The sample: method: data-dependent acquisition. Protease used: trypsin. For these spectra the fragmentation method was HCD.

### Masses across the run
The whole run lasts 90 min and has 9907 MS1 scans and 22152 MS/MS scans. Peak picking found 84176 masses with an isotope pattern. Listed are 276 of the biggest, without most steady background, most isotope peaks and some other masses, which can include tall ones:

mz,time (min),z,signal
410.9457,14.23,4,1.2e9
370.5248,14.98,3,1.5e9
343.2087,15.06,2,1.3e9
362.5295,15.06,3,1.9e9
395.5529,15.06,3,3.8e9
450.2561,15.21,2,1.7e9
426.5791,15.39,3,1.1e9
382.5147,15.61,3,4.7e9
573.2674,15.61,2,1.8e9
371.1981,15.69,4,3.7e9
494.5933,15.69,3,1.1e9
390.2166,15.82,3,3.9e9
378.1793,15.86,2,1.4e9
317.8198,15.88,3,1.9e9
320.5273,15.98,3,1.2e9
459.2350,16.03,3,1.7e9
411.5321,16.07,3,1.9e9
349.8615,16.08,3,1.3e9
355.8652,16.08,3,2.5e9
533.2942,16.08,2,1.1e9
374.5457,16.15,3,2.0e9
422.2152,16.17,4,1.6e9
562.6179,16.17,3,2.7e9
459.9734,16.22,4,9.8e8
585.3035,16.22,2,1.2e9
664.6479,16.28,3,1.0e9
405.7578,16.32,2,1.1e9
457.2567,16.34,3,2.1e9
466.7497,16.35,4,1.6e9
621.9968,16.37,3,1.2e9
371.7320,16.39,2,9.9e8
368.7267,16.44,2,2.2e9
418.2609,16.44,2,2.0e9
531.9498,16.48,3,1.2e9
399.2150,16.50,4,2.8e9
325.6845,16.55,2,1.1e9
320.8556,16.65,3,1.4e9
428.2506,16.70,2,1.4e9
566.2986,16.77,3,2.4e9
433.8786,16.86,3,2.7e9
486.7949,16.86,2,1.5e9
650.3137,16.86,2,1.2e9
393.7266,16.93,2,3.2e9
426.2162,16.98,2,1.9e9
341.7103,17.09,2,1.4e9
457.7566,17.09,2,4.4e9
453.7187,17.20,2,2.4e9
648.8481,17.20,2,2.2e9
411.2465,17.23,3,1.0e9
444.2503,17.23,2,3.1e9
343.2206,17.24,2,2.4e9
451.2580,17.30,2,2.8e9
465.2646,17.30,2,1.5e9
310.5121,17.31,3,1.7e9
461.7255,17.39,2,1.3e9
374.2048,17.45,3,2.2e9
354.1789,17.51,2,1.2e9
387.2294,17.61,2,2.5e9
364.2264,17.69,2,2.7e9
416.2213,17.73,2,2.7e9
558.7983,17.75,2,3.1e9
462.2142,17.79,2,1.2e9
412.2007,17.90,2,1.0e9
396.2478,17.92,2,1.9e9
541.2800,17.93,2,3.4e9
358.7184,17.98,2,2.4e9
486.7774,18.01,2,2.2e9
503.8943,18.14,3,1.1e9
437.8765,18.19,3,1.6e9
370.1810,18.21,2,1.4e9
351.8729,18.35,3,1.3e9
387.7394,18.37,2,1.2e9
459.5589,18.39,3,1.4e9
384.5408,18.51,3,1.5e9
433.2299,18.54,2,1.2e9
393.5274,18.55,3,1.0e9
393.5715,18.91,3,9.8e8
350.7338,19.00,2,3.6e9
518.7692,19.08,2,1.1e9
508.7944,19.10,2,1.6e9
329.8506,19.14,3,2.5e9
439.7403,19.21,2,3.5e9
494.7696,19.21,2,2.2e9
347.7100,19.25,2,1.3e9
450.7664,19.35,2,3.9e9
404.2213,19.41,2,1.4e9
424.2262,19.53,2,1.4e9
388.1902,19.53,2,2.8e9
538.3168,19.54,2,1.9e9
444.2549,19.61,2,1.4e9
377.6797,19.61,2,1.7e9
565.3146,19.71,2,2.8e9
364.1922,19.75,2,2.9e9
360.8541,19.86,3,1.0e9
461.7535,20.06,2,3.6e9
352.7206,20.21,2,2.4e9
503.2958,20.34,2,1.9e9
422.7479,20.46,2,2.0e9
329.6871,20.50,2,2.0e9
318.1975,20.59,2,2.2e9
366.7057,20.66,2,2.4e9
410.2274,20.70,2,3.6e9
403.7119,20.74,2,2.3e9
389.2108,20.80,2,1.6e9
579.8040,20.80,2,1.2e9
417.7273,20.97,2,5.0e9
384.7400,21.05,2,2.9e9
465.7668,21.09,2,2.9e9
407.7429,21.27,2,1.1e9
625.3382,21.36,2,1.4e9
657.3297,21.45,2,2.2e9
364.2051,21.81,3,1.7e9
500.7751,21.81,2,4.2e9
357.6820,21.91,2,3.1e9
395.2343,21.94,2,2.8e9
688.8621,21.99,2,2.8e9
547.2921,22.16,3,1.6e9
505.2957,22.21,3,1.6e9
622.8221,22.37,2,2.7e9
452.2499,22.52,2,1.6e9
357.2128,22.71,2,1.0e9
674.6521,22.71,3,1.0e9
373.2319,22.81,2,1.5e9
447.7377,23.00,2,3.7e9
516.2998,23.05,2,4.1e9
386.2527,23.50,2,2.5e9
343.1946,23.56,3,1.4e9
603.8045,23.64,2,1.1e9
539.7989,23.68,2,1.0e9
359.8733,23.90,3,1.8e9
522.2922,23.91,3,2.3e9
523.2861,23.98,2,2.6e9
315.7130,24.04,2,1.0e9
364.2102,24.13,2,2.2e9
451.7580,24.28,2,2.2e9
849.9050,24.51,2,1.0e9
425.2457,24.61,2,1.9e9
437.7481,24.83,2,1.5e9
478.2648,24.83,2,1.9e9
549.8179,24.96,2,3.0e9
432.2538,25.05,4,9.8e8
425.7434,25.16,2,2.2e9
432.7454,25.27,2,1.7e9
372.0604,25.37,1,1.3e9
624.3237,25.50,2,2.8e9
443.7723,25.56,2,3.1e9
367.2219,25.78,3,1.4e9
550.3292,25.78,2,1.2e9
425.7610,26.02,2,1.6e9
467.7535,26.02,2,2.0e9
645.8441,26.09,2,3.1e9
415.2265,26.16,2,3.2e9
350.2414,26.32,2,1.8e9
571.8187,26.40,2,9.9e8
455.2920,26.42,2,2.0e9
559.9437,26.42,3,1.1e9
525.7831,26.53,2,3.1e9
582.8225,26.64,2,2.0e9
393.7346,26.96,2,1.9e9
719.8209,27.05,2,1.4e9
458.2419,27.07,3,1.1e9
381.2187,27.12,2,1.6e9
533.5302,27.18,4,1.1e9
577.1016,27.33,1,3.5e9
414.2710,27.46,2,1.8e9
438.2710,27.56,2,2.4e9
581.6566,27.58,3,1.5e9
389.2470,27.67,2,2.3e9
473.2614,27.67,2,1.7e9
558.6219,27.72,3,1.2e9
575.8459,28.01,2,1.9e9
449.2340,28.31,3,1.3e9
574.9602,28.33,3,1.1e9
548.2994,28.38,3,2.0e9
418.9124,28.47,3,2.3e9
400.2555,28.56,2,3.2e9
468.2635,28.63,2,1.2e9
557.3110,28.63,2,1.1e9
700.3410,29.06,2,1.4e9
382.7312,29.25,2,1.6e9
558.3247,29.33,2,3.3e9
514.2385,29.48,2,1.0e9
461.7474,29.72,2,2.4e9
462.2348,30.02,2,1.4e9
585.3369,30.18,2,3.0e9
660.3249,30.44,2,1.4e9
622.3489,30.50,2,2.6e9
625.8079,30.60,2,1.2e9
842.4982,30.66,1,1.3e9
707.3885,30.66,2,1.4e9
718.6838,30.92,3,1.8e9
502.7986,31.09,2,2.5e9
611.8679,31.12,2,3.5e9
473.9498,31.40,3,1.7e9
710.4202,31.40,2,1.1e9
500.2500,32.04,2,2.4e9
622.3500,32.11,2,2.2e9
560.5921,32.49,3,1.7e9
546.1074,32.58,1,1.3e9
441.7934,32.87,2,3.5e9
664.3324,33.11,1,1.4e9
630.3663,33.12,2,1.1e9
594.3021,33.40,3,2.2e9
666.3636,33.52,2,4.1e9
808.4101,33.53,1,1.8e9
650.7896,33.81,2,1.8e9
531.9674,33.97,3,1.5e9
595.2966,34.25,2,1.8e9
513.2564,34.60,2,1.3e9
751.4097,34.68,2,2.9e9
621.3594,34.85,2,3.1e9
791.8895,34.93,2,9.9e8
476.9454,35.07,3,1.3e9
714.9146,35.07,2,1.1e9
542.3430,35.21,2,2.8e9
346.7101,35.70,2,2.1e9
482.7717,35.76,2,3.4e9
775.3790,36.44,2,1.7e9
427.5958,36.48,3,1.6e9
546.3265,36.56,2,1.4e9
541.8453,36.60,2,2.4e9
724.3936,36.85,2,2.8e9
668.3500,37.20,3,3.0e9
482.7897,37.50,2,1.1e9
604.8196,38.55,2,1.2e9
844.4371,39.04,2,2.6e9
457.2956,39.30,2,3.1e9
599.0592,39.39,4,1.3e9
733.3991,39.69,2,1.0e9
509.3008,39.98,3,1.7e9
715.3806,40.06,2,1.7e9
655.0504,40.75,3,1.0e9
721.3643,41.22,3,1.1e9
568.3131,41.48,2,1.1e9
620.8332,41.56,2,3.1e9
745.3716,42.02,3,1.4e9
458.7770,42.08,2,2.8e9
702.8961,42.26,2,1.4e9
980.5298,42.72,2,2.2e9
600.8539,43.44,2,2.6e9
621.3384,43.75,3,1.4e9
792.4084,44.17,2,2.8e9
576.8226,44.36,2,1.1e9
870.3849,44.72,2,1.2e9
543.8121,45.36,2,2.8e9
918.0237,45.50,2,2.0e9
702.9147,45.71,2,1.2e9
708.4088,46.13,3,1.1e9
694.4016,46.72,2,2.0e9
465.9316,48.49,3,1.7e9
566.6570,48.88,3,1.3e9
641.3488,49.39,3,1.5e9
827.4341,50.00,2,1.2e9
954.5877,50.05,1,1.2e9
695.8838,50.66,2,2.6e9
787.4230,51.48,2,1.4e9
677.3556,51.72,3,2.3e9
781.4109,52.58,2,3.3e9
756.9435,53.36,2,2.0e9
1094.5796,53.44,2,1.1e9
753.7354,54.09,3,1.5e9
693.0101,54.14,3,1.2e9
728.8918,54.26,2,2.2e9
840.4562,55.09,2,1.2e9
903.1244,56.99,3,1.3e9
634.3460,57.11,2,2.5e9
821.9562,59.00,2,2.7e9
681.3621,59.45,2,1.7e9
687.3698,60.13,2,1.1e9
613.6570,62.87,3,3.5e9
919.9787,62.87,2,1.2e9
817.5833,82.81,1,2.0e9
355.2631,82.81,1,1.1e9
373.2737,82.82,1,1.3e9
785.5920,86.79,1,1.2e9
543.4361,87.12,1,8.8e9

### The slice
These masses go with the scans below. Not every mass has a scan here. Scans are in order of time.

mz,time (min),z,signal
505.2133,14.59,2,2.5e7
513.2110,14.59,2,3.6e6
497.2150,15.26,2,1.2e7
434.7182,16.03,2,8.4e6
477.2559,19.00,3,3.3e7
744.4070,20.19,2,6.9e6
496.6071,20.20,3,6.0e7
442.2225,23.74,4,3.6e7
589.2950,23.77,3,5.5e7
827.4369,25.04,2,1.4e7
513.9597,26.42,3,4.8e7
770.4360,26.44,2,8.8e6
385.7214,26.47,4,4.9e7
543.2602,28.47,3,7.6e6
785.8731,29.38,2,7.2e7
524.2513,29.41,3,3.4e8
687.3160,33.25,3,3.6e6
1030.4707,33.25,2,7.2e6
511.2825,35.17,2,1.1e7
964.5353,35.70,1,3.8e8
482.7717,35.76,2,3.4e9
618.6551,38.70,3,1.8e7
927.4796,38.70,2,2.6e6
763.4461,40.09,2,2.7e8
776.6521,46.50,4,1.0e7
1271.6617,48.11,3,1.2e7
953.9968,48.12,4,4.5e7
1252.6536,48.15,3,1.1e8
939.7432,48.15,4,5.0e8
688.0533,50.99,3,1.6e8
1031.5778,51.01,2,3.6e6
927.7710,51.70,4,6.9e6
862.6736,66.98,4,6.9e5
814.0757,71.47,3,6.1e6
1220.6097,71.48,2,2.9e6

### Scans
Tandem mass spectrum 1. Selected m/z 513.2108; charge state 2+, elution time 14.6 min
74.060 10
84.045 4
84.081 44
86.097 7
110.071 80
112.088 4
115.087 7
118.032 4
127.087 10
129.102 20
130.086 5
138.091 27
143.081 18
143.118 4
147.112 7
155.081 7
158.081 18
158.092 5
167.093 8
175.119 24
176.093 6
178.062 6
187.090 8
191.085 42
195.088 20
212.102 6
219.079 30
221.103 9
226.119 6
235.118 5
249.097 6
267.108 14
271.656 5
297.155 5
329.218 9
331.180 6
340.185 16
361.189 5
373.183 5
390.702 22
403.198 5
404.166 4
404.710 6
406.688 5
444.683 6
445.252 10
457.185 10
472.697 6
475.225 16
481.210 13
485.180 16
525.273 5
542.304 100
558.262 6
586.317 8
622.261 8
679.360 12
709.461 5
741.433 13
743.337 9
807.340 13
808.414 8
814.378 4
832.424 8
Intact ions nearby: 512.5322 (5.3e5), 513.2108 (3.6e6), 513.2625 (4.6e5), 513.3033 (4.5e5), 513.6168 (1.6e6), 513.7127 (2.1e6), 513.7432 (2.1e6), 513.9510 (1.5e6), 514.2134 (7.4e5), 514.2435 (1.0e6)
Peak identities: 175.119 (y1); 475.225 (y4); 622.261 (y5); 807.340 (y7); 219.079 (b2); 158.092 (y1-NH3); 558.262 (y5-CH4SO); 743.337 (y7-CH4SO); 814.378 (y8-CH4SO); 155.081 (b2-CH4SO); 212.102 (b3-CH4SO); 191.085 (a2); 481.210 (precursor-CH4SO^2+); 84.045 (Imm-E-H2O); 112.088 (Imm-R-NH3)
Likeliest peptide: M(+15.99)AGQM(+15.99)GNER
P(correct): 0.99

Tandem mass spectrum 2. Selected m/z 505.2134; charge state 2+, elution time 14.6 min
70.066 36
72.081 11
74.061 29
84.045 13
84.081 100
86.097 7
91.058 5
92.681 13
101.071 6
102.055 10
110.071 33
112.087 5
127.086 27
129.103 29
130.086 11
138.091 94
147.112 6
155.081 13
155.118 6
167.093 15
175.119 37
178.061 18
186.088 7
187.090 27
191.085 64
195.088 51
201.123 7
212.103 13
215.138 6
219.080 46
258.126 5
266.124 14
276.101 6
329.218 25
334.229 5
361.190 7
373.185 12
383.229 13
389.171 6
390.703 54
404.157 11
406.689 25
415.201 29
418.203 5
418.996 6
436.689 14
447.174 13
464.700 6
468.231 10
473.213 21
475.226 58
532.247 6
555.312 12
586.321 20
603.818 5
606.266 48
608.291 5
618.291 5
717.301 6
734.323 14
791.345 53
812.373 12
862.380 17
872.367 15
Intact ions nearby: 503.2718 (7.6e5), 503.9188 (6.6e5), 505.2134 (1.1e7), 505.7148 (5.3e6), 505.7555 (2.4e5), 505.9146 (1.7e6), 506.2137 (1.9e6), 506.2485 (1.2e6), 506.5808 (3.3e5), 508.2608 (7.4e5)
Relative to scan 1, this peptide measures about 15.99 Da lighter. Shared peaks include that scan's b2, y1 and y4. Moved by the same mass: that scan's y5 to 606.266, y7 to 791.345.
Peak identities: 175.119 (y1); 418.203 (y3); 475.226 (y4); 606.266 (y5); 734.323 (y6); 791.345 (y7); 862.380 (y8); 219.080 (b2); 276.101 (b3); 404.157 (b4); 717.301 (y6-NH3); 155.081 (b2-CH4SO); 212.103 (b3-CH4SO); 191.085 (a2); 473.213 (precursor-CH4SO^2+); 84.045 (Imm-E-H2O); 101.071 (Imm-Q); 102.055 (Imm-E); 112.087 (Imm-R-NH3)
Likeliest peptide: M(+15.99)AGQMGNER
P(correct): 0.99

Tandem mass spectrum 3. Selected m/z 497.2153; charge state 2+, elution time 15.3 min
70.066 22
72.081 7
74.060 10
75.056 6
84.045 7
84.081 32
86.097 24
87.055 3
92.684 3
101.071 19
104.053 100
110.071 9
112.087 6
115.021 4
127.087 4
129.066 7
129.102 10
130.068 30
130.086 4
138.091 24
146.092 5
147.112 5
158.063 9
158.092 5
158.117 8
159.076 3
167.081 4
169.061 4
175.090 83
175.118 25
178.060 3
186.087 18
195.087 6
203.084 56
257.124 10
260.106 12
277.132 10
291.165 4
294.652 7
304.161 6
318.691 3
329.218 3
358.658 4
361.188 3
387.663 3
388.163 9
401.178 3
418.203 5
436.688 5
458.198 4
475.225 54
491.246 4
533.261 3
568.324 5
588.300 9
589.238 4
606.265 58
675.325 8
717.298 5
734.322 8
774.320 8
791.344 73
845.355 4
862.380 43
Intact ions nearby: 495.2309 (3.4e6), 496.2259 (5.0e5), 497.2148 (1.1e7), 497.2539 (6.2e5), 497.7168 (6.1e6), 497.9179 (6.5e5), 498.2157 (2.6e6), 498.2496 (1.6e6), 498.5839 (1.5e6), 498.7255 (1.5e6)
Compared with scan 2, this peptide measures about 16.00 Da lighter. Recurring here: scan 2's y1, y3, y4, y5, y6, y7 and y8. Shifted by that mass: that scan's b2 to 203.084, b3 to 260.106, b4 to 388.163.
Peak identities: 175.118 (y1); 304.161 (y2); 418.203 (y3); 475.225 (y4); 606.265 (y5); 734.322 (y6); 791.344 (y7); 862.380 (y8); 203.084 (b2); 260.106 (b3); 388.163 (b4); 158.092 (y1-NH3); 401.178 (y3-NH3); 458.198 (y4-NH3); 589.238 (y5-NH3); 717.298 (y6-NH3); 358.658 (y6-H2O^2+); 774.320 (y7-NH3); 387.663 (y7-NH3^2+); 845.355 (y8-NH3); 175.090 (a2); 129.066 (AG internal); 186.087 (GQ internal); 257.124 (AGQ internal); 84.045 (Imm-E-H2O); 87.055 (Imm-N); 101.071 (Imm-Q); 104.053 (Imm-M); 112.087 (Imm-R-NH3)
Likeliest peptide: MAGQMGNER
P(correct): 0.99

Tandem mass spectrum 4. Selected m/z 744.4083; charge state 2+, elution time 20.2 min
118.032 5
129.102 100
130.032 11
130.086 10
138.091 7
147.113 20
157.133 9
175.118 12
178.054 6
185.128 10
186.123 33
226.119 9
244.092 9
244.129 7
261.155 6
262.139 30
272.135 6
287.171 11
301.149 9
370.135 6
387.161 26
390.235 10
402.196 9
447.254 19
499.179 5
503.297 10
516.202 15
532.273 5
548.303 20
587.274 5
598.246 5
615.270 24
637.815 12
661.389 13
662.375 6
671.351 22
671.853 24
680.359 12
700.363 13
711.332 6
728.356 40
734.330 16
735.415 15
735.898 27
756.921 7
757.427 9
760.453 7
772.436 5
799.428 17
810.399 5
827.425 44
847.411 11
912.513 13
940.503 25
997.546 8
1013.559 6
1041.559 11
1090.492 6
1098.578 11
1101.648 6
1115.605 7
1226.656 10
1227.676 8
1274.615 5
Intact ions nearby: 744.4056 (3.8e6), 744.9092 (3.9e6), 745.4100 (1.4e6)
Peak identities: 147.113 (y1); 262.139 (y2); 390.235 (y3); 447.254 (y4); 548.303 (y5); 661.389 (y6); 760.453 (y7); 1101.648 (y10); 272.135 (b2); 387.161 (b3); 516.202 (b4); 615.270 (b5); 728.356 (b6); 827.425 (b7); 940.503 (b8); 1041.559 (b9); 1098.578 (b10); 1226.656 (b11); 671.351 (b12^2+); 129.102 (y1-H2O); 130.086 (y1-NH3); 244.129 (y2-H2O); 370.135 (b3-NH3); 499.179 (b4-NH3); 598.246 (b5-NH3); 711.332 (b6-NH3); 810.399 (b7-NH3); 587.274 (a5); 700.363 (a6); 799.428 (a7); 912.513 (a8); 1013.559 (a9); 735.898 (precursor-NH3^2+); 186.123 (GK internal); 287.171 (TGK internal); 301.149 (GKD internal); 402.196 (TGKD internal); 671.853 (b12^2+ isotope)
Likeliest peptide: RDDEVIVLTGKDK
P(correct): 0.99

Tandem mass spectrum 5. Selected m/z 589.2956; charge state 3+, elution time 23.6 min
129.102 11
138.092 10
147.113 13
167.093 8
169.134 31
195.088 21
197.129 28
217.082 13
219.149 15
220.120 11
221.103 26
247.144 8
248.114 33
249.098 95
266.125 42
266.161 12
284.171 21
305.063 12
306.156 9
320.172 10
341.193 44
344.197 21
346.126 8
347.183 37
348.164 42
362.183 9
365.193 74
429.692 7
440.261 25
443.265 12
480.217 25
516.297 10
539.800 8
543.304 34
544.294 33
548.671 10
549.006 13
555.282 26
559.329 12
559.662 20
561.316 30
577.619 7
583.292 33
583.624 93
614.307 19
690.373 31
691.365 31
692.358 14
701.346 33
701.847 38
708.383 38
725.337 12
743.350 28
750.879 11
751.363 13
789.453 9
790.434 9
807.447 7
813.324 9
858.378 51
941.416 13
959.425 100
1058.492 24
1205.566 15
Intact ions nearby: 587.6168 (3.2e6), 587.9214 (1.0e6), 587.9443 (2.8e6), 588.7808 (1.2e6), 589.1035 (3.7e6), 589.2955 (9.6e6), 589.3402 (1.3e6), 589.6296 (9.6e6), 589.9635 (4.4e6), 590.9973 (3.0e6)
Peak identities: 147.113 (y1); 284.171 (y2); 341.193 (y3); 440.261 (y4); 959.425 (y8); 480.217 (y8^2+); 1058.492 (y9); 1205.566 (y10); 701.346 (y12^2+); 750.879 (y13^2+); 266.125 (b2); 365.193 (b3); 561.316 (b5); 708.383 (b6); 807.447 (b7); 129.102 (y1-H2O); 266.161 (y2-H2O); 941.416 (y8-H2O); 248.114 (b2-H2O); 249.098 (b2-NH3); 347.183 (b3-H2O); 348.164 (b3-NH3); 543.304 (b5-H2O); 544.294 (b5-NH3); 690.373 (b6-H2O); 583.292 (precursor-H2O^3+); 583.624 (precursor-NH3^3+); 167.093 (GH-CO internal); 169.134 (VP-CO internal); 195.088 (GH internal); 197.129 (VP internal); 219.149 (VF-CO internal); 247.144 (VF internal); 344.197 (PVF internal); 443.265 (VPVF internal); 701.847 (y12^2+ isotope)
Likeliest peptide: QHVPVFVSDE(+57.02)MVGHK
P(correct): 0.25
Lower-ranked matches: QHVPVFVSD(+57.02)EMVGHK - 0.25; QHVPVFVSDEM(+57.02)VGHK - 0.25
Positional isomers that this scan does not fully resolve.

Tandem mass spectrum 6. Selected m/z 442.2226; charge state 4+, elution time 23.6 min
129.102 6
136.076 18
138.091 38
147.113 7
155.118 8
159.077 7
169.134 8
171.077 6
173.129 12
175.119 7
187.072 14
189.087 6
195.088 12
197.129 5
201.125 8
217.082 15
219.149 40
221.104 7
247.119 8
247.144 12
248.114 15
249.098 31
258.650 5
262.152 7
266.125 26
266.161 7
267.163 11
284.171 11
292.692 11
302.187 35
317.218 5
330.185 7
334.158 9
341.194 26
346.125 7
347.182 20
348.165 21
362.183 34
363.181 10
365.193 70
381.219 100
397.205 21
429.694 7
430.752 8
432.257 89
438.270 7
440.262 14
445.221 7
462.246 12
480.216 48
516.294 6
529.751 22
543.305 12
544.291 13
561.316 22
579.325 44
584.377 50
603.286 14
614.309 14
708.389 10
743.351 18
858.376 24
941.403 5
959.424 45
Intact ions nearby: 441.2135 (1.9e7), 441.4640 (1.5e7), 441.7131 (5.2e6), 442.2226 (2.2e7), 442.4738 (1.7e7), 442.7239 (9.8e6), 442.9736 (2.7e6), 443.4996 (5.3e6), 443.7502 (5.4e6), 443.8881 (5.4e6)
Peak identities: 147.113 (y1); 284.171 (y2); 341.194 (y3); 440.262 (y4); 959.424 (y8); 480.216 (y8^2+); 529.751 (y9^2+); 603.286 (y10^2+); 266.125 (b2); 365.193 (b3); 462.246 (b4); 561.316 (b5); 708.389 (b6); 129.102 (y1-H2O); 266.161 (y2-H2O); 248.114 (b2-H2O); 249.098 (b2-NH3); 347.182 (b3-H2O); 348.165 (b3-NH3); 445.221 (b4-NH3); 543.305 (b5-H2O); 544.291 (b5-NH3)
Likeliest peptide: QHVPVFVSDEM(+57.02)VGHK
P(correct): 0.35
Lower-ranked matches: QHVPVFVSDE(+57.02)MVGHK - 0.20; QHVPVFVSD(+57.02)EMVGHK - 0.15
Positional isomers that this scan does not fully resolve.

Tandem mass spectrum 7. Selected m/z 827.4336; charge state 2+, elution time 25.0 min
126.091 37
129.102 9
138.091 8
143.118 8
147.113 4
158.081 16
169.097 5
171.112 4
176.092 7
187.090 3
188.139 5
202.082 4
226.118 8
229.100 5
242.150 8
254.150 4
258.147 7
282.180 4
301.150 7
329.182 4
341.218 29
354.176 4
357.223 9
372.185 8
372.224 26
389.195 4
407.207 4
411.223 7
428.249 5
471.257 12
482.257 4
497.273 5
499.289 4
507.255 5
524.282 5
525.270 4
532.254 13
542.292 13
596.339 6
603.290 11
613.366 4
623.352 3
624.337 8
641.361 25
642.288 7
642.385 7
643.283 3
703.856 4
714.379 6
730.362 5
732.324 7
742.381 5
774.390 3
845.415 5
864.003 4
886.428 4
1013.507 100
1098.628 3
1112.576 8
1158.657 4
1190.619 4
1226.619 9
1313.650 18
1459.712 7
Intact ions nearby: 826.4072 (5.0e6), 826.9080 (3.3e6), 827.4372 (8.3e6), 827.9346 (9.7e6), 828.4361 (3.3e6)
Peak identities: 147.113 (y1); 372.224 (y3); 532.254 (y4); 603.290 (y5); 845.415 (y7); 1013.507 (y9); 507.255 (y9^2+); 1112.576 (y10); 1226.619 (y11); 1313.650 (y12); 742.381 (y13^2+); 171.112 (b2); 341.218 (b3); 428.249 (b4); 542.292 (b5); 641.361 (b6); 129.102 (y1-H2O); 258.147 (y2-NH3); 411.223 (b4-NH3); 524.282 (b5-H2O); 525.270 (b5-NH3); 623.352 (b6-H2O); 624.337 (b6-NH3); 143.118 (a2); 613.366 (a6); 169.097 (PA internal); 202.082 (SN internal); 226.118 (PQ internal); 242.150 (AK(+42.01) internal); 282.180 (PAL internal); 301.150 (SNV internal); 329.182 (AK(+42.01)S internal); 354.176 (K(+42.01)SN-H2O internal); 372.185 (K(+42.01)SN internal); 471.257 (K(+42.01)SNV internal); 482.257 (PALEA internal); 642.288 (PALEAC(+57.02) internal); 126.091 (Imm-K(ac)-NH3)
Likeliest peptide: VAK(+42.01)SNVPALEAC(+57.02)PQK
P(correct): 0.90

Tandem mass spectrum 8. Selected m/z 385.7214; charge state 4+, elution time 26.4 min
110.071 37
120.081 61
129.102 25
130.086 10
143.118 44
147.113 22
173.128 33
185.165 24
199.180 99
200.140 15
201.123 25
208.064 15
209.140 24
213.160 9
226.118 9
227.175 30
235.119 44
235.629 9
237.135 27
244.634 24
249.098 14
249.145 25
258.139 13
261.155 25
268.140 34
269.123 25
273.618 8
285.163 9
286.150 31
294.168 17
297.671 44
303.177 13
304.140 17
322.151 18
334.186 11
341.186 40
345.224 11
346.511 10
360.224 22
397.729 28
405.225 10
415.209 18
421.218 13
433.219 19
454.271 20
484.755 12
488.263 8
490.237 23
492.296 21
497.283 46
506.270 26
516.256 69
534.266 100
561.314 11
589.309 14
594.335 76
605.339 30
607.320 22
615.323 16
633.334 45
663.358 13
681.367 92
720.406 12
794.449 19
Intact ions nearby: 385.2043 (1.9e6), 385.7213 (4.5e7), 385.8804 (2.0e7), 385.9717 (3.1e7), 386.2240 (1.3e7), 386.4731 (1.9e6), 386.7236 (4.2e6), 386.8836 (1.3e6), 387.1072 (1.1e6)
Peak identities: 147.113 (y1); 261.155 (y2); 360.224 (y3); 497.283 (y4); 249.145 (y4^2+); 594.335 (y5); 297.671 (y5^2+); 681.367 (y6); 341.186 (y6^2+); 794.449 (y7); 397.729 (y7^2+); 454.271 (y8^2+); 286.150 (b2); 433.219 (b3); 534.266 (b4); 633.334 (b5); 129.102 (y1-H2O); 130.086 (y1-NH3); 663.358 (y6-H2O); 268.140 (b2-H2O); 269.123 (b2-NH3); 415.209 (b3-H2O); 516.256 (b4-H2O); 615.323 (b5-H2O); 405.225 (a3); 506.270 (a4); 605.339 (a5); 173.128 (TV-CO internal); 185.165 (VL-CO internal); 199.180 (LI-CO internal); 201.123 (TV internal); 209.140 (HV-CO internal); 213.160 (VL internal); 227.175 (LI internal); 235.119 (PH internal); 237.135 (HV internal); 304.140 (SPH-H2O internal); 322.151 (SPH internal); 334.186 (PHV internal); 421.218 (SPHV internal); 110.071 (Imm-H); 120.081 (Imm-F)
Likeliest peptide: ERFTVLISPHVNK
P(correct): 0.99

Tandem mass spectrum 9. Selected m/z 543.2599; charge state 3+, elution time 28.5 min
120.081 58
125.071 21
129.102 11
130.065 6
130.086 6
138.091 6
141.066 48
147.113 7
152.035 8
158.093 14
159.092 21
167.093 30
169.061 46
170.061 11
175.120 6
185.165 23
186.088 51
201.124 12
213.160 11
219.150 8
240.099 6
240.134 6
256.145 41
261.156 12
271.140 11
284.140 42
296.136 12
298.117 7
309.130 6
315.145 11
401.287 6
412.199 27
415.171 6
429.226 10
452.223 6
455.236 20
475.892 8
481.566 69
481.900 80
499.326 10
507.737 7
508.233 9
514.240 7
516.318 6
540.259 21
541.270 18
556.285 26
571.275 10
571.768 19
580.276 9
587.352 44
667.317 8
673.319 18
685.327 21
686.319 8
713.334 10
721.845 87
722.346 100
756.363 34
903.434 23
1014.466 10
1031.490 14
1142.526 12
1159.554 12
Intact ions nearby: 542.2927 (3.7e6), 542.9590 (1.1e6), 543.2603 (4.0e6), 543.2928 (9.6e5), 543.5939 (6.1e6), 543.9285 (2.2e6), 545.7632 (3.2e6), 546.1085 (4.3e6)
Peak identities: 147.113 (y1); 261.156 (y2); 455.236 (y3); 556.285 (y4); 685.327 (y5); 756.363 (y6); 903.434 (y7); 452.223 (y7^2+); 1031.490 (y8); 1159.554 (y9); 580.276 (y9^2+); 673.319 (y10^2+); 721.845 (y11^2+); 481.566 (y11^3+); 186.088 (b2); 129.102 (y1-H2O); 130.086 (y1-NH3); 667.317 (y5-H2O); 1014.466 (y8-NH3); 507.737 (y8-NH3^2+); 1142.526 (y9-NH3); 571.275 (y9-H2O^2+); 571.768 (y9-NH3^2+); 713.334 (y11-NH3^2+); 169.061 (b2-NH3); 158.093 (a2); 256.145 (PW-CO internal); 284.140 (PW internal); 296.136 (TH(+57.02) internal); 309.130 (H(+57.02)N internal); 315.145 (WQ internal); 412.199 (PWQ internal); 540.259 (PWQQ internal); 120.081 (Imm-F); 159.092 (Imm-W); 481.900 (y11^3+ isotope); 722.346 (y11^2+ isotope)
Likeliest peptide: ANPWQQFAETH(+57.02)NK
P(correct): 0.90

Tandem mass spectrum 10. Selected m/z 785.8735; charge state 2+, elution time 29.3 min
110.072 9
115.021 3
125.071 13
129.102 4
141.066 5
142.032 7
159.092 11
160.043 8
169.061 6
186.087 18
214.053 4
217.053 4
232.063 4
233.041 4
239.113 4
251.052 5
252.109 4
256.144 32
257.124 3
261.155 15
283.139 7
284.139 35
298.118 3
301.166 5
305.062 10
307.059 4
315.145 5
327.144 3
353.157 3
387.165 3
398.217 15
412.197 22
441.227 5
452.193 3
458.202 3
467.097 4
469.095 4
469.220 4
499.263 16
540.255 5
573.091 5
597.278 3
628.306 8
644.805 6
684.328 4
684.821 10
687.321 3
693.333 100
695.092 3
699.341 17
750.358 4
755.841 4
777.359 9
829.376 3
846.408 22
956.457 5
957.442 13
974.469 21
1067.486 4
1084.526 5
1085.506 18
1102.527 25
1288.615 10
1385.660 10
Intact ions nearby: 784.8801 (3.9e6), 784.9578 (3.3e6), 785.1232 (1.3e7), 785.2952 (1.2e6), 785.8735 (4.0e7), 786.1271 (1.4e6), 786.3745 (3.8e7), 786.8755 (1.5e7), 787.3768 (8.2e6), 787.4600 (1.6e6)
Compared with scan 9, this peptide measures about 57.03 Da lighter. Recurring here: scan 9's b2 and y2. Shifted by that mass: that scan's y3 to 398.217, y4 to 499.263, y5 to 628.306, y6 to 699.341, y7 to 846.408.
Peak identities: 261.155 (y2); 398.217 (y3); 499.263 (y4); 628.306 (y5); 699.341 (y6); 846.408 (y7); 974.469 (y8); 1102.527 (y9); 1288.615 (y10); 644.805 (y10^2+); 1385.660 (y11); 693.333 (y11^2+); 750.358 (y12^2+); 186.087 (b2); 283.139 (b3); 469.220 (b4); 597.278 (b5); 129.102 (y1-H2O); 829.376 (y7-NH3); 956.457 (y8-H2O); 957.442 (y8-NH3); 1084.526 (y9-H2O); 1085.506 (y9-NH3); 684.328 (y11-H2O^2+); 684.821 (y11-NH3^2+); 169.061 (b2-NH3); 452.193 (b4-NH3); 441.227 (a4); 777.359 (precursor-NH3^2+); 239.113 (TH internal); 252.109 (HN internal); 256.144 (PW-CO internal); 257.124 (QQ internal); 284.139 (PW internal); 315.145 (WQ internal); 353.157 (THN internal); 412.197 (PWQ internal); 540.255 (PWQQ internal); 687.321 (PWQQF internal); 110.072 (Imm-H); 159.092 (Imm-W)
Likeliest peptide: ANPWQQFAETHNK
P(correct): 0.99

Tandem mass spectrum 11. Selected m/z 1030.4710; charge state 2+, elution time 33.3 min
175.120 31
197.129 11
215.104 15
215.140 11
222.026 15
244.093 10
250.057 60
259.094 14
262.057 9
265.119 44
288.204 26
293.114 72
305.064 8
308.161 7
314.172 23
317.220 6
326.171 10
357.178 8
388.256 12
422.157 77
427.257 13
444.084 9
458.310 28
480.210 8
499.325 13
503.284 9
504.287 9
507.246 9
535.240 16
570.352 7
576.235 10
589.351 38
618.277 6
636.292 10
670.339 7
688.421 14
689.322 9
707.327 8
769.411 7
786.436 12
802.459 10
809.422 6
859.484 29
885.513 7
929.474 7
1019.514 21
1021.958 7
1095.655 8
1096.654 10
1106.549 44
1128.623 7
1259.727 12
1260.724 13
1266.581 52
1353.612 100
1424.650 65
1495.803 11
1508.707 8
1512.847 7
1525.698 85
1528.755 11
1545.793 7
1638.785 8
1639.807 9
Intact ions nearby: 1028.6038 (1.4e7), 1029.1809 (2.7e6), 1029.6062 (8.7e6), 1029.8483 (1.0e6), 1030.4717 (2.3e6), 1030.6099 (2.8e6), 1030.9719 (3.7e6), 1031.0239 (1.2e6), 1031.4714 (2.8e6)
Peak identities: 175.120 (y1); 288.204 (y2); 458.310 (y3); 589.351 (y4); 688.421 (y5); 802.459 (y6); 859.484 (y7); 1019.514 (y8); 1106.549 (y9); 1266.581 (y10); 1353.612 (y11); 1424.650 (y12); 1525.698 (y13); 1638.785 (y14); 293.114 (b2); 422.157 (b3); 535.240 (b4); 636.292 (b5); 707.327 (b6); 618.277 (b5-H2O); 689.322 (b6-H2O); 265.119 (a2); 507.246 (a4); 1021.958 (precursor-NH3^2+); 197.129 (IT-H2O internal); 215.140 (IT internal); 259.094 (EE internal)
Likeliest peptide: YEEITASC(+57.02)SC(+57.02)GNVMK(+42.01)IR
P(correct): 0.90

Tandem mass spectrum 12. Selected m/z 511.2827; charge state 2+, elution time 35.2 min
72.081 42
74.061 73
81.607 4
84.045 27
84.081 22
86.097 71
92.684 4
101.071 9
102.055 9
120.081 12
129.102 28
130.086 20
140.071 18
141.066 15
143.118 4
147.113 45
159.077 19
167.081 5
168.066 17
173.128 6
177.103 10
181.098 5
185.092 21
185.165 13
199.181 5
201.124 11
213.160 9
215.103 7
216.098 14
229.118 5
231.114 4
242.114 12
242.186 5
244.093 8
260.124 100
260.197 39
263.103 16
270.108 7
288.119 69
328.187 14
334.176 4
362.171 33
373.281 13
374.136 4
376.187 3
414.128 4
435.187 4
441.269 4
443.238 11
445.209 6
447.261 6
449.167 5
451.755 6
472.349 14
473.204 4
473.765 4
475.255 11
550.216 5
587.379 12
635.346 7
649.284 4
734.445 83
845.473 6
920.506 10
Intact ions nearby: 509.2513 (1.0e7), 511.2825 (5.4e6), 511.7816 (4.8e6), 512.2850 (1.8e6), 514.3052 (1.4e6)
Peak identities: 147.113 (y1); 260.197 (y2); 373.281 (y3); 472.349 (y4); 587.379 (y5); 734.445 (y6); 159.077 (b1); 288.119 (b2); 435.187 (b3); 550.216 (b4); 649.284 (b5); 129.102 (y1-H2O); 130.086 (y1-NH3); 242.186 (y2-H2O); 845.473 (y7-H2O); 270.108 (b2-H2O); 260.124 (a2); 185.165 (VI-CO internal); 213.160 (VI internal); 215.103 (DV internal); 263.103 (FD internal); 328.187 (DVI internal); 362.171 (FDV internal); 441.269 (DVIL internal); 475.255 (FDVI internal); 72.081 (Imm-V); 74.061 (Imm-T); 84.045 (Imm-E-H2O); 84.081 (Imm-K-NH3); 86.097 (Imm-L/I); 102.055 (Imm-E); 120.081 (Imm-F)
Likeliest peptide: (+57.02)-TEFDVILK
P(correct): 0.90

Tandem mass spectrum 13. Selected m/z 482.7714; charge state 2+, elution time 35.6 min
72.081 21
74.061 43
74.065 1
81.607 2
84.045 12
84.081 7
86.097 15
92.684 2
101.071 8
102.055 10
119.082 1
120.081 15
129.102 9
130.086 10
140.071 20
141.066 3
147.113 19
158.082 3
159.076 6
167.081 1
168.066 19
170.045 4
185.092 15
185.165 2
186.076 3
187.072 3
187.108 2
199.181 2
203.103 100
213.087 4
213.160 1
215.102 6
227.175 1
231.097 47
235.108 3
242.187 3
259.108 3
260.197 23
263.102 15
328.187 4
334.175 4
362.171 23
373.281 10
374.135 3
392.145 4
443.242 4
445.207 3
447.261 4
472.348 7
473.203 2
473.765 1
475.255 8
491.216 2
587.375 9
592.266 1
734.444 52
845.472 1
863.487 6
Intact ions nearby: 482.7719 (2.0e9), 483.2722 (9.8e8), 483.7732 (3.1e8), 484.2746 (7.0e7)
Relative to scan 12, this peptide measures about 57.02 Da lighter. The peaks in common include scan 12's y1, y2, y3, y4, y5 and y6. Shifted by that mass: that scan's b2 to 231.097, b5 to 592.266.
Peak identities: 147.113 (y1); 260.197 (y2); 373.281 (y3); 472.348 (y4); 587.375 (y5); 734.444 (y6); 863.487 (y7); 231.097 (b2); 592.266 (b5); 129.102 (y1-H2O); 130.086 (y1-NH3); 242.187 (y2-H2O); 845.472 (y7-H2O); 213.087 (b2-H2O); 74.061 (a1); 203.103 (a2); 473.765 (precursor-H2O^2+); 185.165 (VI-CO internal); 187.108 (DV-CO internal); 199.181 (IL-CO internal); 213.160 (VI internal); 215.102 (DV internal); 227.175 (IL internal); 235.108 (FD-CO internal); 263.102 (FD internal); 328.187 (DVI internal); 362.171 (FDV internal); 374.135 (EFD-H2O internal); 392.145 (EFD internal); 475.255 (FDVI internal); 491.216 (EFDV internal); 72.081 (Imm-V); 84.045 (Imm-E-H2O); 84.081 (Imm-K-NH3); 86.097 (Imm-L/I); 102.055 (Imm-E); 120.081 (Imm-F)
Likeliest peptide: TEFDVILK
P(correct): 0.99

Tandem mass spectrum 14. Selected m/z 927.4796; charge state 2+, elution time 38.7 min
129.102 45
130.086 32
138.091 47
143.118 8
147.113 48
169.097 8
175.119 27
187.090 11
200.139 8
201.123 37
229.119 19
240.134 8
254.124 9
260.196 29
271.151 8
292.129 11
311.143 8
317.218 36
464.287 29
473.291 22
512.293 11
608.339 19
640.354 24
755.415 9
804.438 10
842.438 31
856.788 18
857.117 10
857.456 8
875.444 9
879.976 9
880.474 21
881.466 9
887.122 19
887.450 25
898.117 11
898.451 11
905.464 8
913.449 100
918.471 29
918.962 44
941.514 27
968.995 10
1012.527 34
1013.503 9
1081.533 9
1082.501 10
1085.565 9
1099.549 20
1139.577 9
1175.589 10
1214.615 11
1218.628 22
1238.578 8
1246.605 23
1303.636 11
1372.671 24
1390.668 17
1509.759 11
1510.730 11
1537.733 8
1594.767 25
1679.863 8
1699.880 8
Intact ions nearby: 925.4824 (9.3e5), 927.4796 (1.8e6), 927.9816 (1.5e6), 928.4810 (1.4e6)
Peak identities: 147.113 (y1); 260.196 (y2); 317.218 (y3); 464.287 (y4); 608.339 (y6); 755.415 (y7); 842.438 (y8); 941.514 (y9); 1214.615 (y12); 271.151 (b2); 512.293 (b5); 640.354 (b6); 913.449 (b9); 1012.527 (b10); 1099.549 (b11); 1246.605 (b12); 1303.636 (b13); 1390.668 (b14); 1537.733 (b15); 1594.767 (b16); 129.102 (y1-H2O); 130.086 (y1-NH3); 1139.577 (y11-H2O); 1509.759 (y15-NH3); 254.124 (b2-NH3); 311.143 (b3-NH3); 1081.533 (b11-H2O); 1372.671 (b14-H2O); 1218.628 (a12); 918.471 (precursor-H2O^2+); 918.962 (precursor-NH3^2+); 292.129 (SFG internal)
Likeliest peptide: NRGLAQGTDVSFGSFGLK
P(correct): 0.99

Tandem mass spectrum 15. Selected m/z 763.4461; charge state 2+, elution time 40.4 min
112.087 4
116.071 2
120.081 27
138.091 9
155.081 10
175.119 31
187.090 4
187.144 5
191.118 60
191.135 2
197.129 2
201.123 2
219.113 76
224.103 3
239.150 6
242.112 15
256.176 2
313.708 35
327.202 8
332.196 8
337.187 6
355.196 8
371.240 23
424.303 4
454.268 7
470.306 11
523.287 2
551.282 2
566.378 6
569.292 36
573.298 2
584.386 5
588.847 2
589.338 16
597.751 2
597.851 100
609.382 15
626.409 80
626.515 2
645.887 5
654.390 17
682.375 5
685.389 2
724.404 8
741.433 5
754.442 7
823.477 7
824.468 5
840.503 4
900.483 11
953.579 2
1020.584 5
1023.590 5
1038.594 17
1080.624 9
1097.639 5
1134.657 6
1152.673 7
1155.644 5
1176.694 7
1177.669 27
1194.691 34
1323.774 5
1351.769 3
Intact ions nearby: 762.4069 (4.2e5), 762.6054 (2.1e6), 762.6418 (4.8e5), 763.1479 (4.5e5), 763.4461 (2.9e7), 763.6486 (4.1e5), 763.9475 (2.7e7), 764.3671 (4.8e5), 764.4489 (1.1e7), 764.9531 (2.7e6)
Peak identities: 175.119 (y1); 371.240 (y3); 626.409 (y5); 741.433 (y6); 840.503 (y7); 953.579 (y8); 1097.639 (y10); 1194.691 (y11); 597.851 (y11^2+); 654.390 (y12^2+); 219.113 (b2); 332.196 (b3); 573.298 (b6); 900.483 (b9); 1155.644 (b11); 1351.769 (b13); 256.176 (y2-H2O); 609.382 (y5-NH3); 724.404 (y6-NH3); 823.477 (y7-NH3); 1023.590 (y9-NH3); 1080.624 (y10-NH3); 1176.694 (y11-H2O); 1177.669 (y11-NH3); 588.847 (y11-H2O^2+); 589.338 (y11-NH3^2+); 645.887 (y12-NH3^2+); 191.118 (a2); 1323.774 (a13); 754.442 (precursor-H2O^2+); 155.081 (PG internal); 197.129 (PV internal); 201.123 (SL internal); 224.103 (PGS-H2O internal); 242.112 (PGS internal); 355.196 (LPGS internal); 454.268 (PGSLV internal); 569.292 (PGSLVD internal); 112.087 (Imm-R-NH3); 120.081 (Imm-F)
Likeliest peptide: AFLPGSLVDVRPVR
P(correct): 0.99

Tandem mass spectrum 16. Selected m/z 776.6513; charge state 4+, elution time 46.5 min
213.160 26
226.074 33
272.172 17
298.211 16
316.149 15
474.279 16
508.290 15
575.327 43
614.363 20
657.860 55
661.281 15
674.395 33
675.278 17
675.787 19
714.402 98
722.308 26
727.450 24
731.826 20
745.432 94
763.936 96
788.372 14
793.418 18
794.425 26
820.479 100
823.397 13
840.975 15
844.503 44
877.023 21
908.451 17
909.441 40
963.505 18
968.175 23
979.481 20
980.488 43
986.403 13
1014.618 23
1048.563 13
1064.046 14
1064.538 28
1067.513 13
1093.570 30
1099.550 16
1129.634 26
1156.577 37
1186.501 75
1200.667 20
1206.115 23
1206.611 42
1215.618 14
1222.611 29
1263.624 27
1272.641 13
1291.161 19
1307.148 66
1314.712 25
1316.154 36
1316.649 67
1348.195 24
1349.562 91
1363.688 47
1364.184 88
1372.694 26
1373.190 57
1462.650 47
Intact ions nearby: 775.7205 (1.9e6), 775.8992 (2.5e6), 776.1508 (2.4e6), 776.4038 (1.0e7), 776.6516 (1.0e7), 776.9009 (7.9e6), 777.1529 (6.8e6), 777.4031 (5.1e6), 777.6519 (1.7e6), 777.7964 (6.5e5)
Peak identities: 474.279 (y4); 575.327 (y5); 674.395 (y6); 745.432 (y7); 844.503 (y8); 1129.634 (y10); 1200.667 (y11); 1314.712 (y12); 657.860 (y12^2+); 714.402 (y13^2+); 763.936 (y14^2+); 820.479 (y15^2+); 877.023 (y16^2+); 1186.501 (b11); 1349.562 (b12); 1462.650 (b13); 731.826 (b13^2+); 788.372 (b14^2+); 213.160 (IV internal); 316.149 (VDT internal)
Likeliest peptide: AEYTPHVDTGDYIIVLNADK(+42.01)VAVTGNKR via the M+2 peak
P(correct): 0.90

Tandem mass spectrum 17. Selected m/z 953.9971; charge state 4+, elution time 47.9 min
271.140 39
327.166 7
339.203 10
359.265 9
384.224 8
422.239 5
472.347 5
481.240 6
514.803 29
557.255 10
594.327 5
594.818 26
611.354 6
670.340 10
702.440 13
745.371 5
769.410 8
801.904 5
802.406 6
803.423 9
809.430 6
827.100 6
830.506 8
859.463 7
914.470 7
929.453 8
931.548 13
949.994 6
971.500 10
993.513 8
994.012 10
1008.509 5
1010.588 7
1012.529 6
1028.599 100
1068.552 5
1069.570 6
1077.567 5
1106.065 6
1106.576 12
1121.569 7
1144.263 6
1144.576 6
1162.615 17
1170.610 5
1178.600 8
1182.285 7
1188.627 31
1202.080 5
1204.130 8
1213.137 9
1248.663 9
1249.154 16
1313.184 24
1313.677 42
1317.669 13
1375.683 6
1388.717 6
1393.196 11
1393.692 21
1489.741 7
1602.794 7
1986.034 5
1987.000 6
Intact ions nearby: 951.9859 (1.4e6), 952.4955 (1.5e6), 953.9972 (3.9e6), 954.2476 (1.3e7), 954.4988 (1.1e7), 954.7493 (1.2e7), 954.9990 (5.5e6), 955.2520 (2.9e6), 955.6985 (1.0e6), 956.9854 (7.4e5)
Peak identities: 359.265 (y3); 472.347 (y4); 702.440 (y6); 830.506 (y7); 931.548 (y8); 1028.599 (y9); 514.803 (y9^2+); 1188.627 (y10); 594.818 (y10^2+); 1317.669 (y11); 1388.717 (y12); 1489.741 (y13); 745.371 (y13^2+); 914.470 (y17^2+); 271.140 (b3); 384.224 (b4); 611.354 (b6); 1986.034 (b18); 993.513 (b18^2+); 1077.567 (b20^2+); 1106.065 (b21^2+); 1162.615 (b22^2+); 1213.137 (b23^2+); 1248.663 (b24^2+); 1313.184 (b25^2+); 1393.196 (b26^2+); 1010.588 (y9-H2O); 1170.610 (y10-H2O); 481.240 (b5-NH3); 594.327 (b6-NH3); 1068.552 (b20-H2O^2+); 1204.130 (b23-H2O^2+); 327.166 (PTQ internal); 339.203 (QLP internal); 557.255 (PTQTE internal); 670.340 (PTQTEI internal); 994.012 (b18^2+ isotope); 1106.576 (b21^2+ isotope); 1249.154 (b24^2+ isotope); 1313.677 (b25^2+ isotope); 1393.692 (b26^2+ isotope)
Likeliest peptide: GNVINLSLGFSH(+57.02)PVDHQLPAGITAEC(+57.02)PTQTEIVLK
P(correct): 0.15
Lower-ranked matches: GNVINLSLGFSHPVDH(+57.02)QLPAGITAEC(+57.02)PTQTEIVLK - 0.15
Positional isomers that this scan does not fully resolve.

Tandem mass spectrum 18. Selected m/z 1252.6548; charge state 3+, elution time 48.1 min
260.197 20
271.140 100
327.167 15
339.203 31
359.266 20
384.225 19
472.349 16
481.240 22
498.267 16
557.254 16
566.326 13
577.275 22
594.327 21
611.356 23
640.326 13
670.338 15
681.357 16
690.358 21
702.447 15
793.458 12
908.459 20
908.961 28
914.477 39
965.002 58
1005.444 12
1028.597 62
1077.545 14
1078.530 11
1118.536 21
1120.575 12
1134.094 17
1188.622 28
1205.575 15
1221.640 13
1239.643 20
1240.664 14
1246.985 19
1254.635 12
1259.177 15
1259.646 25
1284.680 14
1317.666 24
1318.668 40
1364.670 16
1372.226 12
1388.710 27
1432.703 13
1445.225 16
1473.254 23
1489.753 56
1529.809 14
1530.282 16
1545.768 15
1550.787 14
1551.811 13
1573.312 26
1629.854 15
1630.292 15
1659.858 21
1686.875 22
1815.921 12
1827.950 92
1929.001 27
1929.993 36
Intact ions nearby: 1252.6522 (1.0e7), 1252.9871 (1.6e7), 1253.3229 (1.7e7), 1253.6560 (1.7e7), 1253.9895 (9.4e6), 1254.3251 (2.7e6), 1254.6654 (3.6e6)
Peak identities: 260.197 (y2); 359.266 (y3); 472.349 (y4); 702.447 (y6); 1028.597 (y9); 1188.622 (y10); 1317.666 (y11); 1388.710 (y12); 1489.753 (y13); 1659.858 (y15); 1827.950 (y17); 914.477 (y17^2+); 1259.177 (y23^2+); 1473.254 (y27^2+); 1529.809 (y28^2+); 1573.312 (y29^2+); 1629.854 (y30^2+); 1686.875 (y31^2+); 271.140 (b3); 384.225 (b4); 498.267 (b5); 611.356 (b6); 1239.643 (b12); 1550.787 (b15); 1815.921 (b17); 908.459 (b17^2+); 1929.001 (b18); 965.002 (b18^2+); 1077.545 (b21^2+); 1134.094 (b22^2+); 1284.680 (b25^2+); 1364.670 (b26^2+); 481.240 (b5-NH3); 594.327 (b6-NH3); 681.357 (b7-NH3); 793.458 (b8-H2O); 1221.640 (b12-H2O); 1318.668 (b13-H2O); 1246.985 (precursor-NH3^3+); 327.167 (PTQ internal); 339.203 (QLP internal); 557.254 (PTQTE internal); 577.275 (PVDHQ internal); 670.338 (PTQTEI internal); 690.358 (PVDHQL internal); 908.961 (b17^2+ isotope); 1929.993 (b18 isotope)
Likeliest peptide: GNVINLSLGFSHPVDHQLPAGITAEC(+57.02)PTQTEIVLK
P(correct): 0.99

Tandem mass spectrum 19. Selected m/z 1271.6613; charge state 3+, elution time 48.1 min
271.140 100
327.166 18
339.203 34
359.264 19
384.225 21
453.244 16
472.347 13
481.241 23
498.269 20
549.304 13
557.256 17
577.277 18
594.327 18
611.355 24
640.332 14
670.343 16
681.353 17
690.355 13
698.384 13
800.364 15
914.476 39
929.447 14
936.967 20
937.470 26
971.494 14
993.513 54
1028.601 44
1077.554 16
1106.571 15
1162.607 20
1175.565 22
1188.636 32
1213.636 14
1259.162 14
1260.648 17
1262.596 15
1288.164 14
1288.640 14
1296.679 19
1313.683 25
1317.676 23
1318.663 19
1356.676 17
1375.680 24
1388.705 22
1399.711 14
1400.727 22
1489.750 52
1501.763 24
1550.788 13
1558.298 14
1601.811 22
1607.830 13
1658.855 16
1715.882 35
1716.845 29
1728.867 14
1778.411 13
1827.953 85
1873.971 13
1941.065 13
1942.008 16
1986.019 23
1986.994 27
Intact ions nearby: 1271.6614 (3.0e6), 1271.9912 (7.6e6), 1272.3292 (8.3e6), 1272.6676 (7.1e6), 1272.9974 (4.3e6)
Compared with scan 18, the neutral mass is about 57.02 Da heavier. Recurring here: scan 18's y9, y10, y11, y12, y13, y17, y17^2+ and y23^2+. Moved by the same mass, divided by the ion's charge: that scan's b12 to 1296.679, b15 to 1607.830, b17^2+ to 936.967, b18 to 1986.019, b18^2+ to 993.513.
Peak identities: 359.264 (y3); 472.347 (y4); 1028.601 (y9); 1188.636 (y10); 1317.676 (y11); 1388.705 (y12); 1489.750 (y13); 1827.953 (y17); 914.476 (y17^2+); 1941.065 (y18); 1259.162 (y23^2+); 1399.711 (y25^2+); 1501.763 (y27^2+); 1558.298 (y28^2+); 1601.811 (y29^2+); 271.140 (b3); 384.225 (b4); 498.269 (b5); 611.355 (b6); 698.384 (b7); 1296.679 (b12); 1607.830 (b15); 936.967 (b17^2+); 1986.019 (b18); 993.513 (b18^2+); 1077.554 (b20^2+); 1162.607 (b22^2+); 481.241 (b5-NH3); 594.327 (b6-NH3); 681.353 (b7-NH3); 640.332 (b12-NH3^2+); 327.166 (PTQ internal); 339.203 (QLP internal); 557.256 (PTQTE internal); 577.277 (PVDHQ internal); 670.343 (PTQTEI internal); 690.355 (PVDHQL internal); 937.470 (b17^2+ isotope)
Likeliest peptide: GNVINLSLGFSH(+57.02)PVDHQLPAGITAEC(+57.02)PTQTEIVLK
P(correct): 0.70

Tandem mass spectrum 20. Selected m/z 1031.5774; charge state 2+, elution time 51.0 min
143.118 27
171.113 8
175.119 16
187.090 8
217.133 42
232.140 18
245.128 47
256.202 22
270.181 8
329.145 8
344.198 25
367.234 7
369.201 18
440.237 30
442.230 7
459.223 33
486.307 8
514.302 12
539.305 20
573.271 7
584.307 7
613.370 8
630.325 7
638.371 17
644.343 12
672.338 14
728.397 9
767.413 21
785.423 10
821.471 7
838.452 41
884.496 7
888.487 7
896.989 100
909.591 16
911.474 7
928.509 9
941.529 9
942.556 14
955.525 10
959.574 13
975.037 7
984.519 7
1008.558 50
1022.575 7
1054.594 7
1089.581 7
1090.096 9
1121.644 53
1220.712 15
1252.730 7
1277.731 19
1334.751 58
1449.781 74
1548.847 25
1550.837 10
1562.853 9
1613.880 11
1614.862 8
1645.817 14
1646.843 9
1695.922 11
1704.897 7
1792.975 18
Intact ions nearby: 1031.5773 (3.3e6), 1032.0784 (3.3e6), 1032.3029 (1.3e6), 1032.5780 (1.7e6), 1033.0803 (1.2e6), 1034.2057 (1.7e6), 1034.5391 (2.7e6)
Peak identities: 175.119 (y1); 232.140 (y2); 369.201 (y3); 440.237 (y4); 539.305 (y5); 638.371 (y6); 767.413 (y7); 838.452 (y8); 1008.558 (y9); 1121.644 (y10); 1220.712 (y11); 1277.731 (y12); 1334.751 (y13); 1449.781 (y14); 1548.847 (y15); 1695.922 (y16); 1792.975 (y17); 896.989 (y17^2+); 975.037 (y19^2+); 171.113 (b2); 270.181 (b3); 367.234 (b4); 514.302 (b5); 613.370 (b6); 728.397 (b7); 785.423 (b8); 1054.594 (b11); 143.118 (a2); 486.307 (a5); 1022.575 (precursor-H2O^2+); 217.133 (PF-CO internal); 245.128 (PF internal); 329.145 (VDGG internal); 344.198 (VPF internal); 459.223 (PFVD internal); 573.271 (PFVDGG internal)
Likeliest peptide: IGVPFVDGGVIK(+42.01)AEVVAHGR
P(correct): 0.90

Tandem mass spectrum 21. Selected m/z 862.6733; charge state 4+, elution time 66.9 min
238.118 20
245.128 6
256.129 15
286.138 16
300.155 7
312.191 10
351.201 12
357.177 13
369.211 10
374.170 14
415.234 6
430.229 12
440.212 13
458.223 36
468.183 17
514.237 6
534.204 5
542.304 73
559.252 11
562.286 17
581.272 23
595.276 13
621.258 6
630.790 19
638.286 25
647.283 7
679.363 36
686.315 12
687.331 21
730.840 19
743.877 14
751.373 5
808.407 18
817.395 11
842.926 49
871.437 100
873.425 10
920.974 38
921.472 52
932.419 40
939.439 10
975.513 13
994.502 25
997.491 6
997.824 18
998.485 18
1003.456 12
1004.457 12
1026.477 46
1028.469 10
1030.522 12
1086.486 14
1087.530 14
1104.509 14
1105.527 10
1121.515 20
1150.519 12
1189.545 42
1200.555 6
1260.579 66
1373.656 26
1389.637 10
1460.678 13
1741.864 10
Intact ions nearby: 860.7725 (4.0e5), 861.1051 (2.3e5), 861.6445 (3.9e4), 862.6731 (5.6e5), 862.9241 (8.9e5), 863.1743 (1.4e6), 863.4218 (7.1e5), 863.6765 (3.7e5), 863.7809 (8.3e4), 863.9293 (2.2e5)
Peak identities: none
Likeliest peptide: no reliable match

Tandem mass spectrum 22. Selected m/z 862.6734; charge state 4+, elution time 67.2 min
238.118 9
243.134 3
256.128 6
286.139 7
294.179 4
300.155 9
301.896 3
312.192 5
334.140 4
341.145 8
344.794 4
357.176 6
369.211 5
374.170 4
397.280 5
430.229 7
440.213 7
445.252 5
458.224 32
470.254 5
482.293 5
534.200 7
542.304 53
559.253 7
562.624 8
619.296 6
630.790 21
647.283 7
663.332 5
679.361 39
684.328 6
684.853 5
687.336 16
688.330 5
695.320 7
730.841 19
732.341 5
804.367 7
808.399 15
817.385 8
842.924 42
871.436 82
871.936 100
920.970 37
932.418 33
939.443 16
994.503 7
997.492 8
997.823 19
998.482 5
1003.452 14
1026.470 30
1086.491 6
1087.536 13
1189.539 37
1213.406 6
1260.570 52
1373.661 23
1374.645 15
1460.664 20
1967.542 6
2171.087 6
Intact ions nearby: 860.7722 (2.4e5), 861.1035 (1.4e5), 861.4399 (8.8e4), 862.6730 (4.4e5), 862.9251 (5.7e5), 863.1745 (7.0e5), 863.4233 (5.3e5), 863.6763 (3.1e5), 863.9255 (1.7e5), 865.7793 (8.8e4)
Peak identities: 445.252 (y5); 542.304 (y6); 679.361 (y7); 808.399 (y8); 939.443 (y9); 1026.470 (y10); 1189.539 (y11); 1260.570 (y12); 630.790 (y12^2+); 1373.661 (y13); 687.336 (y13^2+); 842.924 (y16^2+); 871.436 (y17^2+); 920.970 (y18^2+); 994.503 (y19^2+); 663.332 (y19^3+); 1087.536 (y21^2+); 997.492 (y27^3+); 300.155 (b3); 357.176 (b4); 458.224 (b5); 695.320 (b12^2+); 1460.664 (b13); 730.841 (b13^2+); 804.367 (b14^2+); 440.213 (b5-H2O); 684.328 (b7-H2O); 1086.491 (b10-H2O); 2171.087 (b20-NH3); 430.229 (a5); 238.118 (GTP-H2O internal); 256.128 (GTP internal); 286.139 (K(+42.01)D internal); 294.179 (PTL-H2O internal); 312.192 (PTL internal); 334.140 (DAF internal); 369.211 (GPTL internal); 374.170 (PFE internal); 534.200 (PFEC(+57.02) internal); 559.253 (C(+57.02)LK(+42.01)D internal); 647.283 (PFEC(+57.02)L internal); 817.385 (PFEC(+57.02)LK(+42.01) internal); 871.936 (y17^2+ isotope); 997.823 (y27^3+ isotope)
Likeliest peptide: AVEGTPFEC(+57.02)LK(+42.01)DAFVGPTLIAYSMEHPGAAAR
P(correct): 0.75

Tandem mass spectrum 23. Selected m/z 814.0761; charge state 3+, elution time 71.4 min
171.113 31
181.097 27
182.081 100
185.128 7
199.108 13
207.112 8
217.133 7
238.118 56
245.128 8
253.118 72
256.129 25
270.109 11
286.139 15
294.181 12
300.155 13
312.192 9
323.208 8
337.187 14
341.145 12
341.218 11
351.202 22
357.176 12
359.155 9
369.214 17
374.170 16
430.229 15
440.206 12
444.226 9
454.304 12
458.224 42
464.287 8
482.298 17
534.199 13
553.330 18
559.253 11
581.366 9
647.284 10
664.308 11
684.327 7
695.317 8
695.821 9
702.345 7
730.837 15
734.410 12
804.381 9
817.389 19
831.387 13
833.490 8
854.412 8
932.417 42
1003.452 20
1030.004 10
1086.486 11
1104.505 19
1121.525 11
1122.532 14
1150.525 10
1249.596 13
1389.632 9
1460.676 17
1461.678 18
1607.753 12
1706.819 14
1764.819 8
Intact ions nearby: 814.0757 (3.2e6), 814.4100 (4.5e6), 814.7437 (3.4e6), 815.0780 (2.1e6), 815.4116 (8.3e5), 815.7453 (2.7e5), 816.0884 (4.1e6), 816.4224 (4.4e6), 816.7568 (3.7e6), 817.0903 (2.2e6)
Peak identities: 182.081 (y1); 253.118 (y2); 734.410 (y7); 171.113 (b2); 300.155 (b3); 357.176 (b4); 458.224 (b5); 702.345 (b7); 831.387 (b8); 1104.505 (b10); 1389.632 (b12); 695.317 (b12^2+); 1460.676 (b13); 730.837 (b13^2+); 1607.753 (b14); 804.381 (b14^2+); 1706.819 (b15); 440.206 (b5-H2O); 684.327 (b7-H2O); 1086.486 (b10-H2O); 430.229 (a5); 181.097 (TP-H2O internal); 185.128 (IA internal); 199.108 (TP internal); 217.133 (PF-CO internal); 238.118 (GTP-H2O internal); 245.128 (PF internal); 256.129 (GTP internal); 286.139 (K(+42.01)D internal); 294.181 (PTL-H2O internal); 312.192 (PTL internal); 369.214 (GPTL internal); 374.170 (PFE internal); 444.226 (C(+57.02)LK(+42.01) internal); 534.199 (PFEC(+57.02) internal); 559.253 (C(+57.02)LK(+42.01)D internal); 647.284 (PFEC(+57.02)L internal); 817.389 (PFEC(+57.02)LK(+42.01) internal); 695.821 (b12^2+ isotope); 1461.678 (b13 isotope)
Likeliest peptide: AVEGTPFEC(+57.02)LK(+42.01)DAFVGPTLIAY
P(correct): 0.99

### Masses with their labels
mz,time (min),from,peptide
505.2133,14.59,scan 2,M(+15.99)AGQMGNER
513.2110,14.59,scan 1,M(+15.99)AGQM(+15.99)GNER
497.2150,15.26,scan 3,MAGQMGNER
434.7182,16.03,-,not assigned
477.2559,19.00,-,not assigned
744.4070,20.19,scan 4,RDDEVIVLTGKDK
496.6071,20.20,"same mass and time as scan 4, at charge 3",RDDEVIVLTGKDK
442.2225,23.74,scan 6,QHVPVFVSDEM(+57.02)VGHK (only a guess)
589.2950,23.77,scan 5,QHVPVFVSDE(+57.02)MVGHK (only a guess)
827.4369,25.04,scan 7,VAK(+42.01)SNVPALEAC(+57.02)PQK
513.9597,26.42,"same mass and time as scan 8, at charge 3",ERFTVLISPHVNK
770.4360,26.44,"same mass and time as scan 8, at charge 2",ERFTVLISPHVNK
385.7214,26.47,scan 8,ERFTVLISPHVNK
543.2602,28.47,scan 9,ANPWQQFAETH(+57.02)NK
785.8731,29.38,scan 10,ANPWQQFAETHNK
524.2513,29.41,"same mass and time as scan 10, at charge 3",ANPWQQFAETHNK
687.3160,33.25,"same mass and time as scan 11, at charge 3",YEEITASC(+57.02)SC(+57.02)GNVMK(+42.01)IR
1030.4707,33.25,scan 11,YEEITASC(+57.02)SC(+57.02)GNVMK(+42.01)IR
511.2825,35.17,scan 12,(+57.02)-TEFDVILK
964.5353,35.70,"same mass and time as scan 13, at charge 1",TEFDVILK
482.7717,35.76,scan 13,TEFDVILK
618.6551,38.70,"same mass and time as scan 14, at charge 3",NRGLAQGTDVSFGSFGLK
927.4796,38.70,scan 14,NRGLAQGTDVSFGSFGLK
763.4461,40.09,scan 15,AFLPGSLVDVRPVR
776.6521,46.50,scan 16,AEYTPHVDTGDYIIVLNADK(+42.01)VAVTGNKR via the M+2 peak
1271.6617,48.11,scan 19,GNVINLSLGFSH(+57.02)PVDHQLPAGITAEC(+57.02)PTQTEIVLK (uncertain)
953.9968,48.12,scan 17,GNVINLSLGFSH(+57.02)PVDHQLPAGITAEC(+57.02)PTQTEIVLK (only a guess)
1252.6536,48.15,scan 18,GNVINLSLGFSHPVDHQLPAGITAEC(+57.02)PTQTEIVLK
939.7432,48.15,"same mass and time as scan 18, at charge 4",GNVINLSLGFSHPVDHQLPAGITAEC(+57.02)PTQTEIVLK
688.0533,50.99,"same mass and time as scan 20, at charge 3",IGVPFVDGGVIK(+42.01)AEVVAHGR
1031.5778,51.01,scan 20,IGVPFVDGGVIK(+42.01)AEVVAHGR
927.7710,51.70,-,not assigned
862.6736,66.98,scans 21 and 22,AVEGTPFEC(+57.02)LK(+42.01)DAFVGPTLIAYSMEHPGAAAR (uncertain)
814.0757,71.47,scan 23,AVEGTPFEC(+57.02)LK(+42.01)DAFVGPTLIAY
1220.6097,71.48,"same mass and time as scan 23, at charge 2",AVEGTPFEC(+57.02)LK(+42.01)DAFVGPTLIAY